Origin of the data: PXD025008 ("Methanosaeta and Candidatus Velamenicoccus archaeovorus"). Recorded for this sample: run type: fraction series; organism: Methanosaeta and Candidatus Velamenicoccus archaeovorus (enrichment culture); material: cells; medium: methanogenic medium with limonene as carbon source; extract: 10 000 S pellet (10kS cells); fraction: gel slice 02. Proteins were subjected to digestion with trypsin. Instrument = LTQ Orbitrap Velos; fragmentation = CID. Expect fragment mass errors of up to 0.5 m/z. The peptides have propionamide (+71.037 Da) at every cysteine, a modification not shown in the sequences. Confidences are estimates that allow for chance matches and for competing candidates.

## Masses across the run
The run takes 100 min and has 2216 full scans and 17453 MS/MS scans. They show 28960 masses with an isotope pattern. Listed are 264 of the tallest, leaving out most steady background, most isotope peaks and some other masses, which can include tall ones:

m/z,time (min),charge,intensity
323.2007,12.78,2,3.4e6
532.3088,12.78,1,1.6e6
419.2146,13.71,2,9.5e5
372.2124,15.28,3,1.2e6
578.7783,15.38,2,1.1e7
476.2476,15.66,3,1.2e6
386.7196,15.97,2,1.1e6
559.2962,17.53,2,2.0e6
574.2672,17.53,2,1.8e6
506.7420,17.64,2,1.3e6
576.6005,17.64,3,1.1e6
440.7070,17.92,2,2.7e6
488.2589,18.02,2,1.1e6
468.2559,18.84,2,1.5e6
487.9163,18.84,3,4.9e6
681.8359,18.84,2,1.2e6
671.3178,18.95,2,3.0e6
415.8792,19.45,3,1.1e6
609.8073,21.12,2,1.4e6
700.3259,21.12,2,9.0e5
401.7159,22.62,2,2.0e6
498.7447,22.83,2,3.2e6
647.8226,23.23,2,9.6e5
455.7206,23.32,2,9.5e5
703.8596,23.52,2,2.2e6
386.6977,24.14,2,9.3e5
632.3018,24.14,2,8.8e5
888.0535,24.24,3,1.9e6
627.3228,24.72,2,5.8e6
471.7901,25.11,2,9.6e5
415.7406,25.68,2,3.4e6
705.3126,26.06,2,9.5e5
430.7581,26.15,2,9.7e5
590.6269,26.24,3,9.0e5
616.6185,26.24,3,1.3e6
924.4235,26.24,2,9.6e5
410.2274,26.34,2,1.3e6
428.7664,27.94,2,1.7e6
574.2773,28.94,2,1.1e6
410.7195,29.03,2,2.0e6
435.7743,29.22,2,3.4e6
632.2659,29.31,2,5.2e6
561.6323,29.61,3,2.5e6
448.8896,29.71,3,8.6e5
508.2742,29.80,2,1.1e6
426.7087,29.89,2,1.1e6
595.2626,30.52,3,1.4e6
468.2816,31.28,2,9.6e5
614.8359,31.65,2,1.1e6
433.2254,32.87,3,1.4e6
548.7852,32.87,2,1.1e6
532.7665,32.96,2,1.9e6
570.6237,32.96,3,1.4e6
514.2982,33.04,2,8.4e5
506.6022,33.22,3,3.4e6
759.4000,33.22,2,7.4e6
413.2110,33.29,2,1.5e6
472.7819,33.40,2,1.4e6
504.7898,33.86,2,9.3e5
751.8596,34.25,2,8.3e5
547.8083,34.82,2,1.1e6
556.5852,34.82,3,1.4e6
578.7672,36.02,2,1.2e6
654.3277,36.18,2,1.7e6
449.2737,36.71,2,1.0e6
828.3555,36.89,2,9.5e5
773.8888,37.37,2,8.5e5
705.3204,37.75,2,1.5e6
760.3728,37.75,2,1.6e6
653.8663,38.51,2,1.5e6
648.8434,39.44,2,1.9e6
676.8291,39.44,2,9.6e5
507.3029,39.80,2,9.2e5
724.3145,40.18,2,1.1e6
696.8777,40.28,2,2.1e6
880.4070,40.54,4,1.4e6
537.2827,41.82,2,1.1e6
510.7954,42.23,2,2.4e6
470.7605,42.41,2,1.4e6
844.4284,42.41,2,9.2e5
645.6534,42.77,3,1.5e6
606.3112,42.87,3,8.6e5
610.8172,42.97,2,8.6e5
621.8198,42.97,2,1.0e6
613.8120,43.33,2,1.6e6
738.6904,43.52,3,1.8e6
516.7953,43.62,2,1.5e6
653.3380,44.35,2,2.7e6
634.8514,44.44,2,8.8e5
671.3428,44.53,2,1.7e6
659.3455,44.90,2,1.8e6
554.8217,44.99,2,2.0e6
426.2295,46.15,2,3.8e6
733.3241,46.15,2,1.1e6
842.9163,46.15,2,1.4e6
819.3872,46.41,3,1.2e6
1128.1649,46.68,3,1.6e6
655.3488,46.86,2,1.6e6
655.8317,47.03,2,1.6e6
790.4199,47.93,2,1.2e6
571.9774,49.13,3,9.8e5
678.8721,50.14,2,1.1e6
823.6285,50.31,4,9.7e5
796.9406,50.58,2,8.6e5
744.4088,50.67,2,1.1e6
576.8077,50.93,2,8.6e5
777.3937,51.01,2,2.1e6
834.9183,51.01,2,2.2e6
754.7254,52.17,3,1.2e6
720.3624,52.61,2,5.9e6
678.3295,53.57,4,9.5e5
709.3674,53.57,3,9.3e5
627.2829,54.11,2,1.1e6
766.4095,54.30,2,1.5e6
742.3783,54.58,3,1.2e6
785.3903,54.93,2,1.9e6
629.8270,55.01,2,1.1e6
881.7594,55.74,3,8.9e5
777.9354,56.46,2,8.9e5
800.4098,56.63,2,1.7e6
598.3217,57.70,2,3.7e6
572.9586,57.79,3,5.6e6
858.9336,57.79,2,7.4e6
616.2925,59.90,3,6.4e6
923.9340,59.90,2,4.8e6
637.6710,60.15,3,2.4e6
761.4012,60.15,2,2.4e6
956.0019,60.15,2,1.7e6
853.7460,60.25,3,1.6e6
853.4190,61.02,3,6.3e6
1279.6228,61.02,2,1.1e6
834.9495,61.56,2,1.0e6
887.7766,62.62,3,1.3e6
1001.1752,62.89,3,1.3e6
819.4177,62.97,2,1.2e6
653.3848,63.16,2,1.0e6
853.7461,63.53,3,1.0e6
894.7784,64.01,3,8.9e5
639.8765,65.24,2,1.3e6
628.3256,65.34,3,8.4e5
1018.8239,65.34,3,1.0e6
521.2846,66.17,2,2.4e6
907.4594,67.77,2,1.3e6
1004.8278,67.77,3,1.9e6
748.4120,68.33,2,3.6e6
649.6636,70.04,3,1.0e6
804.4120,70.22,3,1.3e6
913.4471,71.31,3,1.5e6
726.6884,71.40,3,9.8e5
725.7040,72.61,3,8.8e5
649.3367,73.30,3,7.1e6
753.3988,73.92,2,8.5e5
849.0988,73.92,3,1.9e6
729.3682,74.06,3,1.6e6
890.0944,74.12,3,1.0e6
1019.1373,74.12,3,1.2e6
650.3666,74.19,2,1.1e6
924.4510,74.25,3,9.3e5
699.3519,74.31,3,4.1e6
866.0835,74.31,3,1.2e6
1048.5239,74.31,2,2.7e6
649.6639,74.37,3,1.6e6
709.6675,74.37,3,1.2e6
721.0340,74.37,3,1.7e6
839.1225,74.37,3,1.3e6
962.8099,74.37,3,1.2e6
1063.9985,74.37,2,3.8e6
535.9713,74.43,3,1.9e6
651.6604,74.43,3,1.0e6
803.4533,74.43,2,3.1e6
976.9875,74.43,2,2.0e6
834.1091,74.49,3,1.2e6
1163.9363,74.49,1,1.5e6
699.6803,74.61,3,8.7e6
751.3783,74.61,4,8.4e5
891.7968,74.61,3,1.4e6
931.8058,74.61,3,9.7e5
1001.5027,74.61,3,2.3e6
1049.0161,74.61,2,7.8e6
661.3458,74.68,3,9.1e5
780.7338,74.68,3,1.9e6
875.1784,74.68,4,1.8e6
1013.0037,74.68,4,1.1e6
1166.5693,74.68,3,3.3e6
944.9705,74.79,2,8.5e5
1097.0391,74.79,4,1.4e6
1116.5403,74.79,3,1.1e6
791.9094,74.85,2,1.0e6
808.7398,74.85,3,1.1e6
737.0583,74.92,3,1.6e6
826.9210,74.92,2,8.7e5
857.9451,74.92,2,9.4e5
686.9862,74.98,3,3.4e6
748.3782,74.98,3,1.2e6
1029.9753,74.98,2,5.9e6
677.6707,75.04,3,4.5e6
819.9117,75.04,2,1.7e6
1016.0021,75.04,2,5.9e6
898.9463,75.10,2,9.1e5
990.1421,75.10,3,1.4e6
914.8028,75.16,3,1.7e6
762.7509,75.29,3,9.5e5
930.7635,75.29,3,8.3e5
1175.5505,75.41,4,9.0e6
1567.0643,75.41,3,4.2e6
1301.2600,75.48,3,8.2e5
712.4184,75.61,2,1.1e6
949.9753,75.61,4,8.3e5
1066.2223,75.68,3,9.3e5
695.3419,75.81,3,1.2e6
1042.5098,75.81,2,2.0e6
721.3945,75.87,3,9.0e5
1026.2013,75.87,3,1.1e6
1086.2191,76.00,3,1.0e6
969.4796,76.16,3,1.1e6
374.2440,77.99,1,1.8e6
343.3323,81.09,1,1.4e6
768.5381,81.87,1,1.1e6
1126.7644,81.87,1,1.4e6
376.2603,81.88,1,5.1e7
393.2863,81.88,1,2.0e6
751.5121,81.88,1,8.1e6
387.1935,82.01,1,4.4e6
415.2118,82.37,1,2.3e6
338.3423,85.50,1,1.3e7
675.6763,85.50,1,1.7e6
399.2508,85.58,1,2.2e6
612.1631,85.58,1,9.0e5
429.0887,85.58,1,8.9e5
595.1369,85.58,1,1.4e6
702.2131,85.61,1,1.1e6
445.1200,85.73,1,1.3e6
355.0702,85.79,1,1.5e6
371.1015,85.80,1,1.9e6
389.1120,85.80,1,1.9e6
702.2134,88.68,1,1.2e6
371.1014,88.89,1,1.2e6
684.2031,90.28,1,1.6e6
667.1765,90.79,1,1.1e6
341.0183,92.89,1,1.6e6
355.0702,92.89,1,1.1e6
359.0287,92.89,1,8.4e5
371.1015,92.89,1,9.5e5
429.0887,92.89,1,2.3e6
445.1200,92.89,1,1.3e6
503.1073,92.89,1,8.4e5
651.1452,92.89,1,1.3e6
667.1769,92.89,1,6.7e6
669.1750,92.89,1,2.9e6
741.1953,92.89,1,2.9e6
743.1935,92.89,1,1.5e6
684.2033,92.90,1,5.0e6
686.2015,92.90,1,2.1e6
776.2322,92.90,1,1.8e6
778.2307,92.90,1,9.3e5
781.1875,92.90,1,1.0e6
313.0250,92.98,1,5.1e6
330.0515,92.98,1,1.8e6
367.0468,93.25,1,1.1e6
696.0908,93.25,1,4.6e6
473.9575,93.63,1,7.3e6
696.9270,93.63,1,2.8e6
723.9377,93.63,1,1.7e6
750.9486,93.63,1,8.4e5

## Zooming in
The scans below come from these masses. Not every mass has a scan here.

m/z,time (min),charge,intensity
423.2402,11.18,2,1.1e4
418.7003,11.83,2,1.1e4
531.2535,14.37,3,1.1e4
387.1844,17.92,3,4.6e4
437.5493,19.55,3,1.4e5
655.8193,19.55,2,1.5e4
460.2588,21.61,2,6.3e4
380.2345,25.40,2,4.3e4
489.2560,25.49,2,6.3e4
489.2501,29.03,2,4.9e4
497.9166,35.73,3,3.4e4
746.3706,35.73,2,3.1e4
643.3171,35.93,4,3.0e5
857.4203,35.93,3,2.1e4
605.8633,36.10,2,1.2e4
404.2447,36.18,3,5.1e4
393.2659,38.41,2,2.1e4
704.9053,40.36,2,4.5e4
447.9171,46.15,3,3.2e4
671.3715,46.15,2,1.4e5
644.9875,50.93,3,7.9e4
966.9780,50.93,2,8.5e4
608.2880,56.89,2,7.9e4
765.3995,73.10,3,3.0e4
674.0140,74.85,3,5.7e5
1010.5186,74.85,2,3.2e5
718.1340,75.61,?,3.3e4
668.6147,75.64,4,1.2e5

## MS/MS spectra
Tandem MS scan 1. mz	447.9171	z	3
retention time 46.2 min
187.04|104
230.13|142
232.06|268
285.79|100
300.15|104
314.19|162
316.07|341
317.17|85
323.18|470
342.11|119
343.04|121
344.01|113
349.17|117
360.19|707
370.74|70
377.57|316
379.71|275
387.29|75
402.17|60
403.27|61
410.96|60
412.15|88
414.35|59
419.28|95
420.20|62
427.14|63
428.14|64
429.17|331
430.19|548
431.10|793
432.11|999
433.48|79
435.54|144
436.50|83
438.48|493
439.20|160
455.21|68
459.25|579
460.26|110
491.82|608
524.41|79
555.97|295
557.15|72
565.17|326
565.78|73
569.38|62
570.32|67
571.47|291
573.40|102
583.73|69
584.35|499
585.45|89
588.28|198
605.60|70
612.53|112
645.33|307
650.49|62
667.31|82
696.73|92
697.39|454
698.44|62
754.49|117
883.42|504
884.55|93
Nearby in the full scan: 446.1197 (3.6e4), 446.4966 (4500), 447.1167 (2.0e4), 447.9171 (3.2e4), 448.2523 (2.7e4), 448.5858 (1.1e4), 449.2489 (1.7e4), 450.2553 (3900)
Rank 1: IVEIEIGEVQGR (secure)
Identified fragments:
232.06  y2 +GR
360.19  y3 +Q
459.25  y4 +V
230.13  y4++
588.28  y5 +E
645.33  y6 +G
323.18  y6++
379.71  y7++ +I
565.17  y10++ +EIE
455.21  b4
697.39  b6 +EI
349.17  b6++
754.49  b7 +G
377.57  b7++
883.42  b8 +E
491.82  b9++ +V
555.97  b10++ +Q
570.32  y5-H2O
370.74  y7-H2O++
314.19  a3 or y6-H2O++
342.11  b3 or y3-H2O
584.35  b5 or b11++
460.26  y4 isotope
698.44  b6 isotope
884.55  b8 isotope

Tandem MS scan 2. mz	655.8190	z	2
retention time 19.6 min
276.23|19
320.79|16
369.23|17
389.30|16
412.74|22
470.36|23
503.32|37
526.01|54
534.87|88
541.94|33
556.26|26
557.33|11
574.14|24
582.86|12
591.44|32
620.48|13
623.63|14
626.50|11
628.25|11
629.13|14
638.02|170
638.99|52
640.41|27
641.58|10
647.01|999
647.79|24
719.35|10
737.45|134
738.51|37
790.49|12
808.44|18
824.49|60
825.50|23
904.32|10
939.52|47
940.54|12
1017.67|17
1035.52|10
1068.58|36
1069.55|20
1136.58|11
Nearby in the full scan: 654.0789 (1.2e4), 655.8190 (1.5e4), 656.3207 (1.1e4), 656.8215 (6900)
Rank 1: EIEDSPHNITR (secure)
Identified fragments:
276.23  y2 +TR
389.30  y3 +I
503.32  y4 +N
640.41  y5 +H
737.45  y6 +P
824.49  y7 +S
412.74  y7++
939.52  y8 +D
470.36  y8++
1068.58  y9 +E
534.87  y9++
591.44  y10++ +I
574.14  b5
808.44  b7 +PH
1035.52  b9 +NI
1136.58  b10 +T
556.26  b5-H2O
647.01  precursor-H2O++
557.33  b5-H2O isotope
641.58  y5 isotope
738.51  y6 isotope
825.50  y7 isotope
940.54  y8 isotope
1069.55  y9 isotope

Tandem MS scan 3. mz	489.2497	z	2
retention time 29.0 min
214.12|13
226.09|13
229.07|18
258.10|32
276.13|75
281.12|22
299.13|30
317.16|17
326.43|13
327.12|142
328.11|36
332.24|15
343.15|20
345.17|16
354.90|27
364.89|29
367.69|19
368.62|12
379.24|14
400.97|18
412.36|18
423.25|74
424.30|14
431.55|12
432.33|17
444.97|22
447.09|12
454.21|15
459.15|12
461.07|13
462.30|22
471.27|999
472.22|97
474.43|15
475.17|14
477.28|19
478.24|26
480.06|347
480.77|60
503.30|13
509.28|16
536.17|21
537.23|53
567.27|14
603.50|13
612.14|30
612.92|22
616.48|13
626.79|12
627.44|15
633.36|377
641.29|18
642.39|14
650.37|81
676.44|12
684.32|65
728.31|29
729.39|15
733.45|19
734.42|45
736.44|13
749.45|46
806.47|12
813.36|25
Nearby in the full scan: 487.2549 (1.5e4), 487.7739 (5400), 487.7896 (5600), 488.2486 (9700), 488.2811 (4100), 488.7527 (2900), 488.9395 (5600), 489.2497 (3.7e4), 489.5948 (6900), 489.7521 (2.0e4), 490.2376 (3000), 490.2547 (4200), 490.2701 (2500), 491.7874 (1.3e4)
Rank 1: ENTPLFEK (secure)
Identified fragments:
276.13  y2 +EK
423.25  y3 +F
536.17  y4 +L
633.36  y5 +P
734.42  y6 +T
258.10  y2-H2O
327.12  b3-H2O
537.23  b5-H2O
684.32  b6-H2O
813.36  b7-H2O
480.06  precursor-H2O++
424.30  y3 isotope

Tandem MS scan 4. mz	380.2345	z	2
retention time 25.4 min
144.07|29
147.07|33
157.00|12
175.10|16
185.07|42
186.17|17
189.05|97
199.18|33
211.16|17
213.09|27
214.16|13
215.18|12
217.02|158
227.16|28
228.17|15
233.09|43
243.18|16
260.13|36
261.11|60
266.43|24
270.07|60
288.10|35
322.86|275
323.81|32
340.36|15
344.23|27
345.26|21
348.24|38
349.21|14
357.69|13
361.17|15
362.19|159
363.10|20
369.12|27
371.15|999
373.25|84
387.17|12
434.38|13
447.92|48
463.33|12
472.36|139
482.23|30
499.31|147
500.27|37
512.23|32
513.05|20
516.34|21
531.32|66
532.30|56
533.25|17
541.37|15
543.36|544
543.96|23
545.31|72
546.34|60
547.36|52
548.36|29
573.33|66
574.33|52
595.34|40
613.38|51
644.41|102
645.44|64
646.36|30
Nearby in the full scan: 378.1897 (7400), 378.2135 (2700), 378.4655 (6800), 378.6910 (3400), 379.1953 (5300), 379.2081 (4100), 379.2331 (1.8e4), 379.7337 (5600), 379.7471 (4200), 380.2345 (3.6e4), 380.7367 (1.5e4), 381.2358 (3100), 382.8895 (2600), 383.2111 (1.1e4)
Rank 1: DTAVLIK (secure)
Identified fragments:
147.07  y1 +K
373.25  y3 +LI
472.36  y4 +V
543.36  y5 +A
644.41  y6 +T
322.86  y6++
217.02  b2 +DT
288.10  b3 +A
500.27  b5 +VL
613.38  b6 +I
270.07  b3-H2O
369.12  b4-H2O
482.23  b5-H2O
595.34  b6-H2O
189.05  a2
371.15  precursor-H2O++

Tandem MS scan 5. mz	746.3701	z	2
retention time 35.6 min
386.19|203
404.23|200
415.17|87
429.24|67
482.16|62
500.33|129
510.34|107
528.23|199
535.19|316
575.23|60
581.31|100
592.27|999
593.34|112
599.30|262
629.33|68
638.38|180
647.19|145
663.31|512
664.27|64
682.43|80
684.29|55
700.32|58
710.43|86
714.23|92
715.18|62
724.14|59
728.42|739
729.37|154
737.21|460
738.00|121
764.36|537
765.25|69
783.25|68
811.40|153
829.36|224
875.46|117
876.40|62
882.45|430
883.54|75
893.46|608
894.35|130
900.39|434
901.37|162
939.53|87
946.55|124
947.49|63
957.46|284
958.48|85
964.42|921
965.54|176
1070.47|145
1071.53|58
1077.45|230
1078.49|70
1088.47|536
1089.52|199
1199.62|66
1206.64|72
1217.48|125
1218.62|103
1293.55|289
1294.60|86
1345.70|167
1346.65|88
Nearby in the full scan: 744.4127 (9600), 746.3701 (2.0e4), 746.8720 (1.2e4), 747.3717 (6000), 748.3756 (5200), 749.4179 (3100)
Rank 1: VVSEIAETAGMEQK (secure)
Identified fragments:
404.23  y3 +EQK
535.19  y4 +M
592.27  y5 +G
663.31  y6 +A
764.36  y7 +T
893.46  y8 +E
964.42  y9 +A
1077.45  y10 +I
1206.64  y11 +E
1293.55  y12 +S
647.19  y12++
415.17  b4
528.23  b5 +I
599.30  b6 +A
728.42  b7 +E
829.36  b8 +T
900.39  b9 +A
957.46  b10 +G
1088.47  b11 +M
1217.48  b12 +E
1345.70  b13 +Q
386.19  y3-H2O
575.23  y5-NH3
638.38  y12-H2O++
510.34  b5-H2O
581.31  b6-H2O
710.43  b7-H2O
811.40  b8-H2O
882.45  b9-H2O
939.53  b10-H2O
1070.47  b11-H2O
1199.62  b12-H2O
500.33  a5
700.32  a7
737.21  precursor-H2O++
593.34  y5 isotope
664.27  y6 isotope
729.37  b7 isotope
765.25  y7 isotope
883.54  b9-H2O isotope
894.35  y8 isotope
901.37  b9 isotope
958.48  b10 isotope
965.54  y9 isotope
1071.53  b11-H2O isotope
1078.49  y10 isotope
1089.52  b11 isotope
1218.62  b12 isotope
1294.60  y12 isotope
1346.65  b13 isotope

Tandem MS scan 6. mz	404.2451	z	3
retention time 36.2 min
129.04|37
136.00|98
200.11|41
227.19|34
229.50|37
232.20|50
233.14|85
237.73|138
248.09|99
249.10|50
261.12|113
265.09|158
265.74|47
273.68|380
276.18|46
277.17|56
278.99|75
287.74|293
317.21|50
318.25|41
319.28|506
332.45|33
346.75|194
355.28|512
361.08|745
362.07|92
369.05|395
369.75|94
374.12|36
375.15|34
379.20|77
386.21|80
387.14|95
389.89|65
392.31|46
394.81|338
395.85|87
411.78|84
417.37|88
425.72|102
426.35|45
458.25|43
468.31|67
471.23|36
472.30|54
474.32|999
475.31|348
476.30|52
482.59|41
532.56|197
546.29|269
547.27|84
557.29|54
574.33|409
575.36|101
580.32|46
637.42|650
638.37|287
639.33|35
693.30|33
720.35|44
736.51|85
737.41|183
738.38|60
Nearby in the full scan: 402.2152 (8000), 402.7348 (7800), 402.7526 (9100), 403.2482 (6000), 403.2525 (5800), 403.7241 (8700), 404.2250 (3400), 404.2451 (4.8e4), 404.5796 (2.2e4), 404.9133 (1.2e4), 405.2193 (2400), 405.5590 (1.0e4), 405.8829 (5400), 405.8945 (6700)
Rank 1: FKAQVYILTK (secure)
Identified fragments:
248.09  y2 +TK
361.08  y3 +L
474.32  y4 +I
237.73  y4++
637.42  y5 +Y
736.51  y6 +V
468.31  y8++ +AQ
532.56  y9++ +K
355.28  y9+++
276.18  b2 +FK
574.33  b5 +AQV
287.74  b5++
737.41  b6 +Y
425.72  b7++ +I
458.25  b4-NH3
557.29  b5-NH3
720.35  b6-NH3
319.28  y5++ or a3
369.05  y6++ or b6++
136.00  imm Y
362.07  y3 isotope
575.36  b5 isotope
638.37  y5 isotope
738.38  b6 isotope

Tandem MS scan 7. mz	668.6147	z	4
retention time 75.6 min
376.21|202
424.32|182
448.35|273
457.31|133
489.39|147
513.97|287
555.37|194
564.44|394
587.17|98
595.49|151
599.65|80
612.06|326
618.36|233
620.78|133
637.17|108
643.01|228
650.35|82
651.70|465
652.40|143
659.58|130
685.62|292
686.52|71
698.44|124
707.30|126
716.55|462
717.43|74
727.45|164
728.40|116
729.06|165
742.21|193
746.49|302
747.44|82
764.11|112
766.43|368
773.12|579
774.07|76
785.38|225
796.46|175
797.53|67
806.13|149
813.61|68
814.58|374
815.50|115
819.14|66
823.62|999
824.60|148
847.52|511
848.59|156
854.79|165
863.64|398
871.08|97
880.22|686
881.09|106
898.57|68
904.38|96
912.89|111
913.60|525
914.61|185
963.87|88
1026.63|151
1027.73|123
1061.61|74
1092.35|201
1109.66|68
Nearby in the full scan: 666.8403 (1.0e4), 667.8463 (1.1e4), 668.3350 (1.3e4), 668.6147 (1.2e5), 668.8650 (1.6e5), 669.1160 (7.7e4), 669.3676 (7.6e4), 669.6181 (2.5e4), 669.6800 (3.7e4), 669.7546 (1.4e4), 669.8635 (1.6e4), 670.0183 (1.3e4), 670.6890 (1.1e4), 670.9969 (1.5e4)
Rank 1: KIQDEISVITLELQDVTQELGTAK (secure)
Identified fragments:
376.21  y4
489.39  y5 +L
618.36  y6 +E
746.49  y7 +Q
847.52  y8 +T
424.32  y8++
1061.61  y10 +DV
595.49  y11++ +Q
651.70  y12++ +L
716.55  y13++ +E
773.12  y14++ +L
823.62  y15++ +T
880.22  y16++ +I
727.45  b6
814.58  b7 +S
913.60  b8 +V
1026.63  b9 +I
513.97  b9++
564.44  b10++ +T
685.62  b12++ +LE
742.21  b13++ +L
806.13  b14++ +Q
863.64  b15++ +D
963.87  b17++ +VT
1092.35  b19++ +QE
796.46  b7-H2O
1109.66  b10-H2O
457.31  b8++ or a4
747.44  y7 isotope
797.53  b7-H2O isotope
815.50  b7 isotope
848.59  y8 isotope
914.61  b8 isotope

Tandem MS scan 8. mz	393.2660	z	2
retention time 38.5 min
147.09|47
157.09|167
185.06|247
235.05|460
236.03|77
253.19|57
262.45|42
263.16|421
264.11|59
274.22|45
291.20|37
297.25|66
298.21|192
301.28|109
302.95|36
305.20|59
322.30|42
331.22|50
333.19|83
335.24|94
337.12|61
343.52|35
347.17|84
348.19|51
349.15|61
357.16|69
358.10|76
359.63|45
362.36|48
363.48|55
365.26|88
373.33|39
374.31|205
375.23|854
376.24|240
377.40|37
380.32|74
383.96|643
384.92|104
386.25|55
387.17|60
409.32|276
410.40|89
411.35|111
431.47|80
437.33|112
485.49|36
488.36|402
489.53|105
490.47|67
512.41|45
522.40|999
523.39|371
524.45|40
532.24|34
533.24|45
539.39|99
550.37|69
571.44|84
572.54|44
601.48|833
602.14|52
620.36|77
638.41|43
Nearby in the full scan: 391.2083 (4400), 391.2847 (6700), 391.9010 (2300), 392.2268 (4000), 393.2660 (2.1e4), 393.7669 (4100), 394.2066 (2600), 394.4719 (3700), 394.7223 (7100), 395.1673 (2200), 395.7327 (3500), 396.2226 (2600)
Rank 1: ALLLTVR (probable)
Identified fragments:
274.22  y2 +VR
375.23  y3 +T
488.36  y4 +L
601.48  y5 +L
301.28  y5++
185.06  b2 +AL
298.21  b3 +L
411.35  b4 +L
512.41  b5 +T
157.09  y1-H2O or a2
383.96  precursor-H2O++
376.24  y3 isotope
489.53  y4 isotope

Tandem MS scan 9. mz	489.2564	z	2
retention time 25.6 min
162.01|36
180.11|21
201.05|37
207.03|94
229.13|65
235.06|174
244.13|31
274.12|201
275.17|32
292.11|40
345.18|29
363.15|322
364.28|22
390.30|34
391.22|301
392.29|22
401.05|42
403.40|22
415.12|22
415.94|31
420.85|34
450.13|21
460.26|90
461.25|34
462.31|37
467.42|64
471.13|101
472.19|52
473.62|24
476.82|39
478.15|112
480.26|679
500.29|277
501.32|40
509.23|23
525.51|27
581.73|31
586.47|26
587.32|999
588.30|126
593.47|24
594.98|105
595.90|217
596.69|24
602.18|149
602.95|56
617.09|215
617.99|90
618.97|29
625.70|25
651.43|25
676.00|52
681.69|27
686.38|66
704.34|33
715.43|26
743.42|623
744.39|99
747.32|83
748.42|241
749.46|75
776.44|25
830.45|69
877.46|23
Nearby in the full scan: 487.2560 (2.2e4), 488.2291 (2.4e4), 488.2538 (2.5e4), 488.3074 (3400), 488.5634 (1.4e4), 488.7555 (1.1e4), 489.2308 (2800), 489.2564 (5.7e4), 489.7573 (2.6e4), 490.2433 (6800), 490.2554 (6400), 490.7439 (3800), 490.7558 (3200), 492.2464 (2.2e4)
Rank 1: FSGVSPEVR (secure)
Identified fragments:
500.29  y4
587.32  y5 +S
743.42  y7 +GV
830.45  y8 +S
235.06  b2 +FS
292.11  b3 +G
391.22  b4 +V
478.15  b5 +S
704.34  b7 +PE
460.26  b5-H2O
207.03  a2
274.12  b3-H2O or y2
363.15  y7-H2O++ or a4
480.26  precursor-H2O++
392.29  b4 isotope
461.25  b5-H2O isotope
501.32  y4 isotope
588.30  y5 isotope
744.39  y7 isotope

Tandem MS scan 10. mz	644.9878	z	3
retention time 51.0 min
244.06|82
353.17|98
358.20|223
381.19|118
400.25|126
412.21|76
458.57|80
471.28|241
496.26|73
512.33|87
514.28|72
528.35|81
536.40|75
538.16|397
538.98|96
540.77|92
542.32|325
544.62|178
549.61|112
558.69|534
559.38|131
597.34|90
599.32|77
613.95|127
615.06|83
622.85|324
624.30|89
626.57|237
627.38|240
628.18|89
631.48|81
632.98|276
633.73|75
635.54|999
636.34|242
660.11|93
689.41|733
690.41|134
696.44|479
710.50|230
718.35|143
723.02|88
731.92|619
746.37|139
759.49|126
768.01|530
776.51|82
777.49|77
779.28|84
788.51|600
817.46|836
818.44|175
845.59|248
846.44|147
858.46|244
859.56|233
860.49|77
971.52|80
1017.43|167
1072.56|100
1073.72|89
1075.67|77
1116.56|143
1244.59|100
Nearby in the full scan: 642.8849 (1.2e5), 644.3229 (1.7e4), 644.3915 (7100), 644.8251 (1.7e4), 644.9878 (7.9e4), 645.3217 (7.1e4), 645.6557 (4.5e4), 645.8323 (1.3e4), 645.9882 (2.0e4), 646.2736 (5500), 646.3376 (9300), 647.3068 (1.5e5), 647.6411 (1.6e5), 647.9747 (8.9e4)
Rank 1: EIGVDTGGCNVQFAINPK (secure)
Identified fragments:
244.06  y2 +PK
358.20  y3 +N
471.28  y4 +I
542.32  y5 +A
689.41  y6 +F
817.46  y7 +Q
631.48  y11++
660.11  y12++ +G
710.50  y13++ +T
768.01  y14++ +D
514.28  b5
1017.43  b10
1116.56  b11 +V
558.69  b11++
1244.59  b12 +Q
622.85  b12++
696.44  b13++ +F
731.92  b14++ +A
788.51  b15++ +I
845.59  b16++ +N
381.19  b4-H2O
496.26  b5-H2O
597.34  b6-H2O
613.95  b12-H2O++
723.02  b14-H2O++
690.41  y6 isotope
818.44  y7 isotope

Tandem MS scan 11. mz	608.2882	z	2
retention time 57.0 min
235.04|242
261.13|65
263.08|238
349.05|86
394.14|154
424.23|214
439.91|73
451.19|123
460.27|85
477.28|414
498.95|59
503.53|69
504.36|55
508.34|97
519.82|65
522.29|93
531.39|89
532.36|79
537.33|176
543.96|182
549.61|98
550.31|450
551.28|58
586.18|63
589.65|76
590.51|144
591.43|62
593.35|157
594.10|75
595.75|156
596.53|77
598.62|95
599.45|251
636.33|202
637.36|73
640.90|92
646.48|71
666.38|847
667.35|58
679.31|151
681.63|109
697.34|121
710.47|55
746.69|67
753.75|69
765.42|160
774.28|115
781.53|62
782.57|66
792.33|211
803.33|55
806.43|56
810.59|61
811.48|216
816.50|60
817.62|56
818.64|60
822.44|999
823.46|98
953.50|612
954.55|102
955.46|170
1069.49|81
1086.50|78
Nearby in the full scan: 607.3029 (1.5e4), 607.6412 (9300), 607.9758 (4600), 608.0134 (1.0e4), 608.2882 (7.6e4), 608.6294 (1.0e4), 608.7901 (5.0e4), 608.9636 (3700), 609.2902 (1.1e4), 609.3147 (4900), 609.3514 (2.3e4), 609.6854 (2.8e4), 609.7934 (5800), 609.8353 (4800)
Rank 1: DFMGVELYNK (secure)
Identified fragments:
261.13  y2 +NK
424.23  y3 +Y
537.33  y4 +L
666.38  y5 +E
765.42  y6 +V
822.44  y7 +G
953.50  y8 +M
477.28  y8++
263.08  b2 +DF
394.14  b3 +M
451.19  b4 +G
550.31  b5 +V
679.31  b6 +E
792.33  b7 +L
955.46  b8 +Y
1069.49  b9 +N
774.28  b7-H2O
235.04  a2
522.29  a5
599.45  precursor-H2O++
551.28  b5 isotope
667.35  y5 isotope
823.46  y7 isotope
954.55  y8 isotope

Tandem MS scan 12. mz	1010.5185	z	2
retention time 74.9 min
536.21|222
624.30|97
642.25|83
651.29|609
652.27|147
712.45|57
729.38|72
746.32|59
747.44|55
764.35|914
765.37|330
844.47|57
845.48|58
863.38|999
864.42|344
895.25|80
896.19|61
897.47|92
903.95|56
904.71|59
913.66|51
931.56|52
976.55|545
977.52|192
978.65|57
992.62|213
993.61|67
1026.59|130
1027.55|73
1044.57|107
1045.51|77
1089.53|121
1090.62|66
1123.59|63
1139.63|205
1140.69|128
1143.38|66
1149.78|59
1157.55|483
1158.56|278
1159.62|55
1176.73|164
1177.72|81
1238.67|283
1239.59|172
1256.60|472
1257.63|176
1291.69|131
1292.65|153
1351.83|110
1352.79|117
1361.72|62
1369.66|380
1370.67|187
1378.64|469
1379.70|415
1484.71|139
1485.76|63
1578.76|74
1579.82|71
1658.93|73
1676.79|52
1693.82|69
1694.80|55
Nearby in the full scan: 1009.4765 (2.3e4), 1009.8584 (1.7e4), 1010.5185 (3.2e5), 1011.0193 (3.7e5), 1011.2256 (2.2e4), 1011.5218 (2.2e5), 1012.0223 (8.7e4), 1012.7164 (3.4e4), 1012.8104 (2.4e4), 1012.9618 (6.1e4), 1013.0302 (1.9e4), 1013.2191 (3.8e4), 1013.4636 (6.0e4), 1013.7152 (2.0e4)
Rank 1: NVIDSISDSLIVLDCNTK (secure)
Identified fragments:
536.21  y4
651.29  y5 +D
764.35  y6 +L
863.38  y7 +V
976.55  y8 +I
1089.53  y9 +L
1176.73  y10 +S
1291.69  y11 +D
1378.64  y12 +S
1578.76  y14 +SI
1693.82  y15 +D
903.95  y16++ +I
642.25  b6
729.38  b7 +S
844.47  b8 +D
931.56  b9 +S
1044.57  b10 +L
1157.55  b11 +I
1256.60  b12 +V
1369.66  b13 +L
1484.71  b14 +D
1658.93  b15 +C
845.48  y7-H2O
1361.72  y12-NH3
1676.79  y15-NH3
624.30  b6-H2O
712.45  b7-NH3
1026.59  b10-H2O
1139.63  b11-H2O
1238.67  b12-H2O
1351.83  b13-H2O
1352.79  b13-NH3
652.27  y5 isotope
765.37  y6 isotope
864.42  y7 isotope
977.52  y8 isotope
1045.51  b10 isotope
1090.62  y9 isotope
1140.69  b11-H2O isotope
1177.72  y10 isotope
1257.63  b12 isotope
1370.67  b13 isotope
1379.70  y12 isotope
1485.76  b14 isotope
1579.82  y14 isotope
1694.80  y15 isotope

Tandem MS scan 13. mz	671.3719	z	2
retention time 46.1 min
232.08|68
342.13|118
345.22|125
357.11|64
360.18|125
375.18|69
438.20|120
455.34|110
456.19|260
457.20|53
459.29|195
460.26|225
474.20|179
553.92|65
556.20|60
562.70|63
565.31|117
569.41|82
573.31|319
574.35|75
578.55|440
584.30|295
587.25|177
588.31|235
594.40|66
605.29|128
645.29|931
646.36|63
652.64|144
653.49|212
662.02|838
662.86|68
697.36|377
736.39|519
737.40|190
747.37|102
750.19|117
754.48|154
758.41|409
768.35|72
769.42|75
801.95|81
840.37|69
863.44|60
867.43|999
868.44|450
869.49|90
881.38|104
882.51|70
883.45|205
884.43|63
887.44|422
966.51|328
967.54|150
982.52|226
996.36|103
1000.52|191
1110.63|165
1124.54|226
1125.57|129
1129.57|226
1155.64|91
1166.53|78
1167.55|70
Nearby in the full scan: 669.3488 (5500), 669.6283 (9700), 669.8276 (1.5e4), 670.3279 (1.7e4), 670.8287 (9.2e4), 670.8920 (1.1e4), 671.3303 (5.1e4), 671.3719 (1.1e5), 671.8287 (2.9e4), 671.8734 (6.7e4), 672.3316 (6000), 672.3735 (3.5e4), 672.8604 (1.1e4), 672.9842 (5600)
Same neutral mass as scan 1, at another charge and at about the same time. Recurring here: that scan's b7, b8, y2, y3, y4, y5, y6 and y10++.
Rank 1: IVEIEIGEVQGR (secure)
Identified fragments:
232.08  y2 +GR
360.18  y3 +Q
459.29  y4 +V
588.31  y5 +E
645.29  y6 +G
758.41  y7 +I
887.44  y8 +E
1000.52  y9 +I
1129.57  y10 +E
565.31  y10++
455.34  b4
584.30  b5 +E
697.36  b6 +I
754.48  b7 +G
883.45  b8 +E
982.52  b9 +V
1110.63  b10 +Q
736.39  b7-H2O
342.13  b3 or y3-H2O
662.02  precursor-H2O++
646.36  y6 isotope
737.40  b7-H2O isotope
884.43  b8 isotope

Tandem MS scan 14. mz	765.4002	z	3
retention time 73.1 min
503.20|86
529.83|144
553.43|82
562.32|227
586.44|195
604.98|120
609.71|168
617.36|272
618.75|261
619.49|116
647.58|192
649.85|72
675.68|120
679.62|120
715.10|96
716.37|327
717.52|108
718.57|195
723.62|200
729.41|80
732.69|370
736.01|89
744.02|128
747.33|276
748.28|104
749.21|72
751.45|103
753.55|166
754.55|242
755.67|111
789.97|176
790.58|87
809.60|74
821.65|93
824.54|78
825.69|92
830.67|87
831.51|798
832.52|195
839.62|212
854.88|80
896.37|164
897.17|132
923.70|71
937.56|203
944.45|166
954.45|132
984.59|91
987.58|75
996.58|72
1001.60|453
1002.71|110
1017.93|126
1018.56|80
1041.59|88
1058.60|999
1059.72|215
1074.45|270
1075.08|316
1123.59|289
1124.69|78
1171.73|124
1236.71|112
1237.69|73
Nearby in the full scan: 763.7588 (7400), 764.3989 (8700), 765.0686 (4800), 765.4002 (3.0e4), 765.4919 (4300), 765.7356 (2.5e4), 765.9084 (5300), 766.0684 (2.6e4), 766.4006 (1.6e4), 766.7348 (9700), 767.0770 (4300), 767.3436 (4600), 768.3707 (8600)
Rank 1: no confident match

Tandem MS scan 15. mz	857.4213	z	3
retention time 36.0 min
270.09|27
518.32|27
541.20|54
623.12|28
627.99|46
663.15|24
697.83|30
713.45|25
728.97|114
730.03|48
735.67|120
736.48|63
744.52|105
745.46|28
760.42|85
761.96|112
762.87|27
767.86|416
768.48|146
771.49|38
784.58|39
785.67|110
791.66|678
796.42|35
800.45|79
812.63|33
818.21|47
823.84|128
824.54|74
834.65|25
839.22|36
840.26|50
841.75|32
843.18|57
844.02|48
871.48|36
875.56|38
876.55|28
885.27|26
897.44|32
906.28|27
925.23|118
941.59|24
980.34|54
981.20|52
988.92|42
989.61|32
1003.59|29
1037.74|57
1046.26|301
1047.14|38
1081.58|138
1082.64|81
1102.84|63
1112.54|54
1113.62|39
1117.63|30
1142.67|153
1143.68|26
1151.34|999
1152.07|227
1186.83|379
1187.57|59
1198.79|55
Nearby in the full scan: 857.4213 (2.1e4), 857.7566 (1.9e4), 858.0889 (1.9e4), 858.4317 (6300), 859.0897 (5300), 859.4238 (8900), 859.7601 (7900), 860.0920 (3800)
Rank 1: TPAPINQYSQSEHNKDLETLER (secure)
Identified fragments:
518.32  y4
760.42  y6 +LE
875.56  y7 +D
1003.59  y8 +K
1117.63  y9 +N
925.23  y15++
1046.26  y17++ +NQ
1151.34  y19++ +PI
767.86  y19+++
1186.83  y20++ +A
791.66  y20+++
823.84  y21+++ +P
270.09  b3 +TPA
1187.57  b11
784.58  b14++ +EHN
1198.79  b21++
761.96  y19-H2O+++
735.67  y18+++ or y12++

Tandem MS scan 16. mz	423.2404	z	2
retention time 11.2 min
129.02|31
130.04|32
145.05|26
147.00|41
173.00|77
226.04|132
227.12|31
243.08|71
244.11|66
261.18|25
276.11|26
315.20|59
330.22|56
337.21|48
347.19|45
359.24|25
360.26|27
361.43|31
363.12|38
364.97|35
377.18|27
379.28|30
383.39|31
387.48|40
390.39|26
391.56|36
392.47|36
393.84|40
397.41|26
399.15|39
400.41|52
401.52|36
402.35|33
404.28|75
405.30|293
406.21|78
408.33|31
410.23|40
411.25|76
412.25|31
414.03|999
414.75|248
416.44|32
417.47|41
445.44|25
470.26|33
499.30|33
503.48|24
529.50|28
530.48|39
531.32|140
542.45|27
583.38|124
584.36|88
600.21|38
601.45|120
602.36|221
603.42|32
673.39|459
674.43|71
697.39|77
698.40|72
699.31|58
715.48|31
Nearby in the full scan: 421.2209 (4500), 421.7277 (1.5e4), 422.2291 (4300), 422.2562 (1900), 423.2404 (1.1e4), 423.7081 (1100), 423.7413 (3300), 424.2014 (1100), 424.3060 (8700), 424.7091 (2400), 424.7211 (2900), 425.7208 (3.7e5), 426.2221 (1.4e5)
Rank 1: ATAALAAEK (secure)
Identified fragments:
276.11  y2 +EK
347.19  y3 +A
531.32  y5 +LA
602.36  y6 +A
673.39  y7 +A
173.00  b2 +AT
315.20  b4 +AA
499.30  b6 +LA
130.04  y1-NH3
226.04  b3-H2O
410.23  b5-H2O
145.05  a2
414.03  precursor-H2O++
603.42  y6 isotope
674.43  y7 isotope

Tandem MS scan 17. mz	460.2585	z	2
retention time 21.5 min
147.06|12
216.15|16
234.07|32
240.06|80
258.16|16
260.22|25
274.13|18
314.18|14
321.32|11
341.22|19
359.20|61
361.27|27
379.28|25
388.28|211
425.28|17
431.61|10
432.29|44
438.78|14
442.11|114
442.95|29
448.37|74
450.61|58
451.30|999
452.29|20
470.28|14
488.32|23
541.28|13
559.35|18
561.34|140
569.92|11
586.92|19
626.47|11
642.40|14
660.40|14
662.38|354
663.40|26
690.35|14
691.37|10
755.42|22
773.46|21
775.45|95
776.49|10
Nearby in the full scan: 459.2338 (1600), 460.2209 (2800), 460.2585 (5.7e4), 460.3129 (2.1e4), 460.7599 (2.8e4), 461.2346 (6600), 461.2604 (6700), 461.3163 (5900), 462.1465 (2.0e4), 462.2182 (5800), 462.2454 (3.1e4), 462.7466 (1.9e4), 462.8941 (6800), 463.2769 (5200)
Rank 1: GSLTEATIK (secure)
Identified fragments:
260.22  y2 +IK
361.27  y3 +T
432.29  y4 +A
561.34  y5 +E
662.38  y6 +T
775.45  y7 +L
388.28  y7++
359.20  b4
488.32  b5 +E
773.46  b8 +ATI
379.28  y7-H2O++
240.06  b3-H2O
755.42  b8-H2O
451.30  precursor-H2O++
663.40  y6 isotope
776.49  y7 isotope

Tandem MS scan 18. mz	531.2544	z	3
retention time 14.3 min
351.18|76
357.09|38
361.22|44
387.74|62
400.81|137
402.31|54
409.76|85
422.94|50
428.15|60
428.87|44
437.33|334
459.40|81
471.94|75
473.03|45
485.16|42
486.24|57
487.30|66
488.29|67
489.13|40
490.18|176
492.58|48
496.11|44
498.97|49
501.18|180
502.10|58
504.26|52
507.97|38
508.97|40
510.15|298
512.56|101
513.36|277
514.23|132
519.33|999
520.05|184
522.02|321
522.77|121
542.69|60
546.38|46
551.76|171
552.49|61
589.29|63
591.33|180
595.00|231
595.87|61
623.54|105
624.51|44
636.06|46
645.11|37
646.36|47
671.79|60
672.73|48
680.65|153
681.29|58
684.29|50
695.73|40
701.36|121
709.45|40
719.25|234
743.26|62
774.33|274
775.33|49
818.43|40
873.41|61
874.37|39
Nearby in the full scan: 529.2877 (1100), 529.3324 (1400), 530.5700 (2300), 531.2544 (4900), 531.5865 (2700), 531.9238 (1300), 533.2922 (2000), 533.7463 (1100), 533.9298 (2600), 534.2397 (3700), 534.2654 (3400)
Rank 1: RAMETGQVQTGEER (secure)
Identified fragments:
490.18  y4
591.33  y5 +T
719.25  y6 +Q
818.43  y7 +V
409.76  y7++
488.29  b4
589.29  b5 +T
646.36  b6 +G
774.33  b7 +Q
873.41  b8 +V
437.33  b8++
501.18  b9++ +Q
551.76  b10++ +T
400.81  y7-H2O++
775.33  b7 isotope
874.37  b8 isotope

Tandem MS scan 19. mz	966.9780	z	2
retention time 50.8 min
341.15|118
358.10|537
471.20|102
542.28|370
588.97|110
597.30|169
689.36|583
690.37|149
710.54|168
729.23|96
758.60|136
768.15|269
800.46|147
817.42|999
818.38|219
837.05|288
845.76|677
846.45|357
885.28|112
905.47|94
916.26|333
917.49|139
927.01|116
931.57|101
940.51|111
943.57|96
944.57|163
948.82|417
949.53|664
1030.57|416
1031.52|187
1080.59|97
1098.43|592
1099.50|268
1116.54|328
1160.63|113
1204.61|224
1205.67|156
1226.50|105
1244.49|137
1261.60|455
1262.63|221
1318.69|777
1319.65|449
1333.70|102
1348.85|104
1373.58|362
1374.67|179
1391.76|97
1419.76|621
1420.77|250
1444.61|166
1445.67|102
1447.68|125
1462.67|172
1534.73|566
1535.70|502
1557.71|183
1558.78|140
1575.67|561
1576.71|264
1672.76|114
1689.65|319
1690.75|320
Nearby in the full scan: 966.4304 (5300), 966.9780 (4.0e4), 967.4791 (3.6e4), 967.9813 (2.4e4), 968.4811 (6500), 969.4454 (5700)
The same neutral mass as scan 10, in a different charge state and at about the same time. Shared peaks include that scan's b12, y3, y4, y5, y6, y7, y13++ and y14++.
Rank 1: EIGVDTGGCNVQFAINPK (secure)
Identified fragments:
358.10  y3 +NPK
471.20  y4 +I
542.28  y5 +A
689.36  y6 +F
817.42  y7 +Q
1030.57  y9 +NV
1204.61  y10 +C
1261.60  y11 +G
1318.69  y12 +G
1419.76  y13 +T
710.54  y13++
1534.73  y14 +D
768.15  y14++
1690.75  y16 +GV
845.76  y16++
729.23  b8
1116.54  b11 +CNV
1244.49  b12 +Q
1462.67  b14 +FA
1575.67  b15 +I
1689.65  b16 +N
341.15  y3-NH3
800.46  y7-NH3
837.05  y16-H2O++
597.30  b6-H2O
885.28  b9-H2O
1098.43  b11-H2O
1226.50  b12-H2O
1373.58  b13-H2O
1444.61  b14-H2O
1557.71  b15-H2O
1672.76  b16-NH3 or y16-H2O
690.37  y6 isotope
818.38  y7 isotope
1031.52  y9 isotope
1099.50  b11-H2O isotope
1205.67  y10 isotope
1262.63  y11 isotope
1319.65  y12 isotope
1374.67  b13-H2O isotope
1420.77  y13 isotope
1445.67  b14-H2O isotope
1535.70  y14 isotope
1558.78  b15-H2O isotope
1576.71  b15 isotope

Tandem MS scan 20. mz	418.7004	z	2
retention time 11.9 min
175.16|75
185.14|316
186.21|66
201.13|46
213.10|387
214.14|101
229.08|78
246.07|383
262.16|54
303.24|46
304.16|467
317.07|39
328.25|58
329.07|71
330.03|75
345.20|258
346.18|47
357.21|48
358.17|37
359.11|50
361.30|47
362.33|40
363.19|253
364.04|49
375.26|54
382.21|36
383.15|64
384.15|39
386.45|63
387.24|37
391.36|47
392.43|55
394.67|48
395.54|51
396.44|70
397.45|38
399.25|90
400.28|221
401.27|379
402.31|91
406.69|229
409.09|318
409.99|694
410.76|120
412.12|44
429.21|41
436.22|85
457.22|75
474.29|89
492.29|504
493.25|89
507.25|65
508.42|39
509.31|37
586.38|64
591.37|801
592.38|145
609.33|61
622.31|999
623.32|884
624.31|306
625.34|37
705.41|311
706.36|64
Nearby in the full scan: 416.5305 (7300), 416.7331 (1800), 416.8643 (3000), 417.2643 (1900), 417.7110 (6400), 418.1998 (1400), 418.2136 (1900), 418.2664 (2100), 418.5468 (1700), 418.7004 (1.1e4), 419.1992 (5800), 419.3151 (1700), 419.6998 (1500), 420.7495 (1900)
Rank 1: MNVETSR (secure)
Identified fragments:
175.16  y1 +R
262.16  y2 +S
363.19  y3 +T
492.29  y4 +E
591.37  y5 +V
705.41  y6 +N
246.07  b2 +MN
345.20  b3 +V
229.08  b2-NH3
328.25  b3-NH3
457.22  b4-NH3
474.29  b4 or y4-H2O
409.99  precursor-H2O++
364.04  y3 isotope
493.25  y4 isotope
592.38  y5 isotope
706.36  y6 isotope

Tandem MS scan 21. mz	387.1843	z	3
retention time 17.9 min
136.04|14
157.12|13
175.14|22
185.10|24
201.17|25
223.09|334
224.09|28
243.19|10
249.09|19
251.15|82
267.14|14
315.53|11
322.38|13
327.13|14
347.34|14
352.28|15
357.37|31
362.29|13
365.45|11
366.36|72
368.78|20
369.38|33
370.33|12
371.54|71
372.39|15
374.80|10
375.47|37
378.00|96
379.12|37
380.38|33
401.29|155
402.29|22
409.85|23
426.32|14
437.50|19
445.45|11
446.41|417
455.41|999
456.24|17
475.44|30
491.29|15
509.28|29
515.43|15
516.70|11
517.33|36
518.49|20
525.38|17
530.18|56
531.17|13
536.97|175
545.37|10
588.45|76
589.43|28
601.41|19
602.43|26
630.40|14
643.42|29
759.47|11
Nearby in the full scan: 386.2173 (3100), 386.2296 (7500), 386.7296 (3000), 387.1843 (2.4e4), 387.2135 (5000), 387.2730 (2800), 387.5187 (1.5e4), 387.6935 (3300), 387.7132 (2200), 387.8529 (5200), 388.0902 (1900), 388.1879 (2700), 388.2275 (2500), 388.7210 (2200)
Rank 1: SYEHIEPER (secure)
Identified fragments:
175.14  y1 +R
401.29  y3 +PE
201.17  y3++
530.18  y4 +E
643.42  y5 +I
455.41  y7++ +EH
536.97  y8++ +Y
251.15  b2 +SY
517.33  b4 +EH
446.41  y7-H2O++
223.09  a2
402.29  y3 isotope
531.17  y4 isotope

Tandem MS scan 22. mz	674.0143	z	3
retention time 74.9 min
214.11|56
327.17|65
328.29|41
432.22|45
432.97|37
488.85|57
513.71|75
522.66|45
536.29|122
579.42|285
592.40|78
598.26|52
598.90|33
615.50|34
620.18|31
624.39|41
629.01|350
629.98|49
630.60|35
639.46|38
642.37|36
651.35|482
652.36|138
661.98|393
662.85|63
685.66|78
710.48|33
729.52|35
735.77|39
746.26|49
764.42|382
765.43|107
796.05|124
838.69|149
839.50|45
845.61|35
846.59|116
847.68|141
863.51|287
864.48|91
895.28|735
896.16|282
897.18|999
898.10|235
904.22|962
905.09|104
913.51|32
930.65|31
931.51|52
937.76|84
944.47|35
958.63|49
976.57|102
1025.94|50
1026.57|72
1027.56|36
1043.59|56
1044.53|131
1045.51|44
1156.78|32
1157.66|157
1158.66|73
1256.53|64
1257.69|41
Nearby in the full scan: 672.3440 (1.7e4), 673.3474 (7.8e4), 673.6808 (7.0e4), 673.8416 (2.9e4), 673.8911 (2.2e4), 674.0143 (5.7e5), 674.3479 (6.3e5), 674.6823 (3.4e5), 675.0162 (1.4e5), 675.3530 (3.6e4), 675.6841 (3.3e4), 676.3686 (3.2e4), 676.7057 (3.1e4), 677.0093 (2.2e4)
The same neutral mass as scan 12, in a different charge state and at about the same time. Shared peaks include that scan's b10, b11, y4, y5, y6, y7, y8 and y16++.
Rank 1: NVIDSISDSLIVLDCNTK (secure)
Identified fragments:
536.29  y4
651.35  y5 +D
764.42  y6 +L
863.51  y7 +V
432.22  y7++
976.57  y8 +I
488.85  y8++
847.68  y15++
904.22  y16++ +I
214.11  b2 +NV
327.17  b3 +I
642.37  b6 +DSI
729.52  b7 +S
931.51  b9 +DS
1044.53  b10 +L
1157.66  b11 +I
579.42  b11++
629.01  b12++ +V
685.66  b13++ +L
937.76  b17++
958.63  y8-H2O
838.69  y15-H2O++
624.39  b6-H2O
913.51  b9-H2O
1026.57  b10-H2O
652.36  y5 isotope
765.43  y6 isotope
864.48  y7 isotope
1045.51  b10 isotope

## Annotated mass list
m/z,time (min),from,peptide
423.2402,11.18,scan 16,ATAALAAEK
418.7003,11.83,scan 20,MNVETSR
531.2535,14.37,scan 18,RAMETGQVQTGEER
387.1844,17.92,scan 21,SYEHIEPER
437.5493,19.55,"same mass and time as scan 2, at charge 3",EIEDSPHNITR
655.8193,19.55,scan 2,EIEDSPHNITR
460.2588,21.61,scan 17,GSLTEATIK
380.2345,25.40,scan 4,DTAVLIK
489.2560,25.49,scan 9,FSGVSPEVR
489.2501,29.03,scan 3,ENTPLFEK
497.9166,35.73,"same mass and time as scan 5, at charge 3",VVSEIAETAGMEQK
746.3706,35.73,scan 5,VVSEIAETAGMEQK
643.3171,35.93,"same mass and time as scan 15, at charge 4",TPAPINQYSQSEHNKDLETLER
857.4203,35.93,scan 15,TPAPINQYSQSEHNKDLETLER
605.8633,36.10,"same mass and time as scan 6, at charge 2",FKAQVYILTK
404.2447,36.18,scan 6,FKAQVYILTK
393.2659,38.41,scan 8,ALLLTVR
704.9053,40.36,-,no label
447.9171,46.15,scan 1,IVEIEIGEVQGR
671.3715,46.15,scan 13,IVEIEIGEVQGR
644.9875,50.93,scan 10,EIGVDTGGCNVQFAINPK
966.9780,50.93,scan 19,EIGVDTGGCNVQFAINPK
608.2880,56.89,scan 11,DFMGVELYNK
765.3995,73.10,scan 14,no label
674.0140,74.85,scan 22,NVIDSISDSLIVLDCNTK
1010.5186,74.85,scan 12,NVIDSISDSLIVLDCNTK
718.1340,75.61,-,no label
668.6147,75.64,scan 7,KIQDEISVITLELQDVTQELGTAK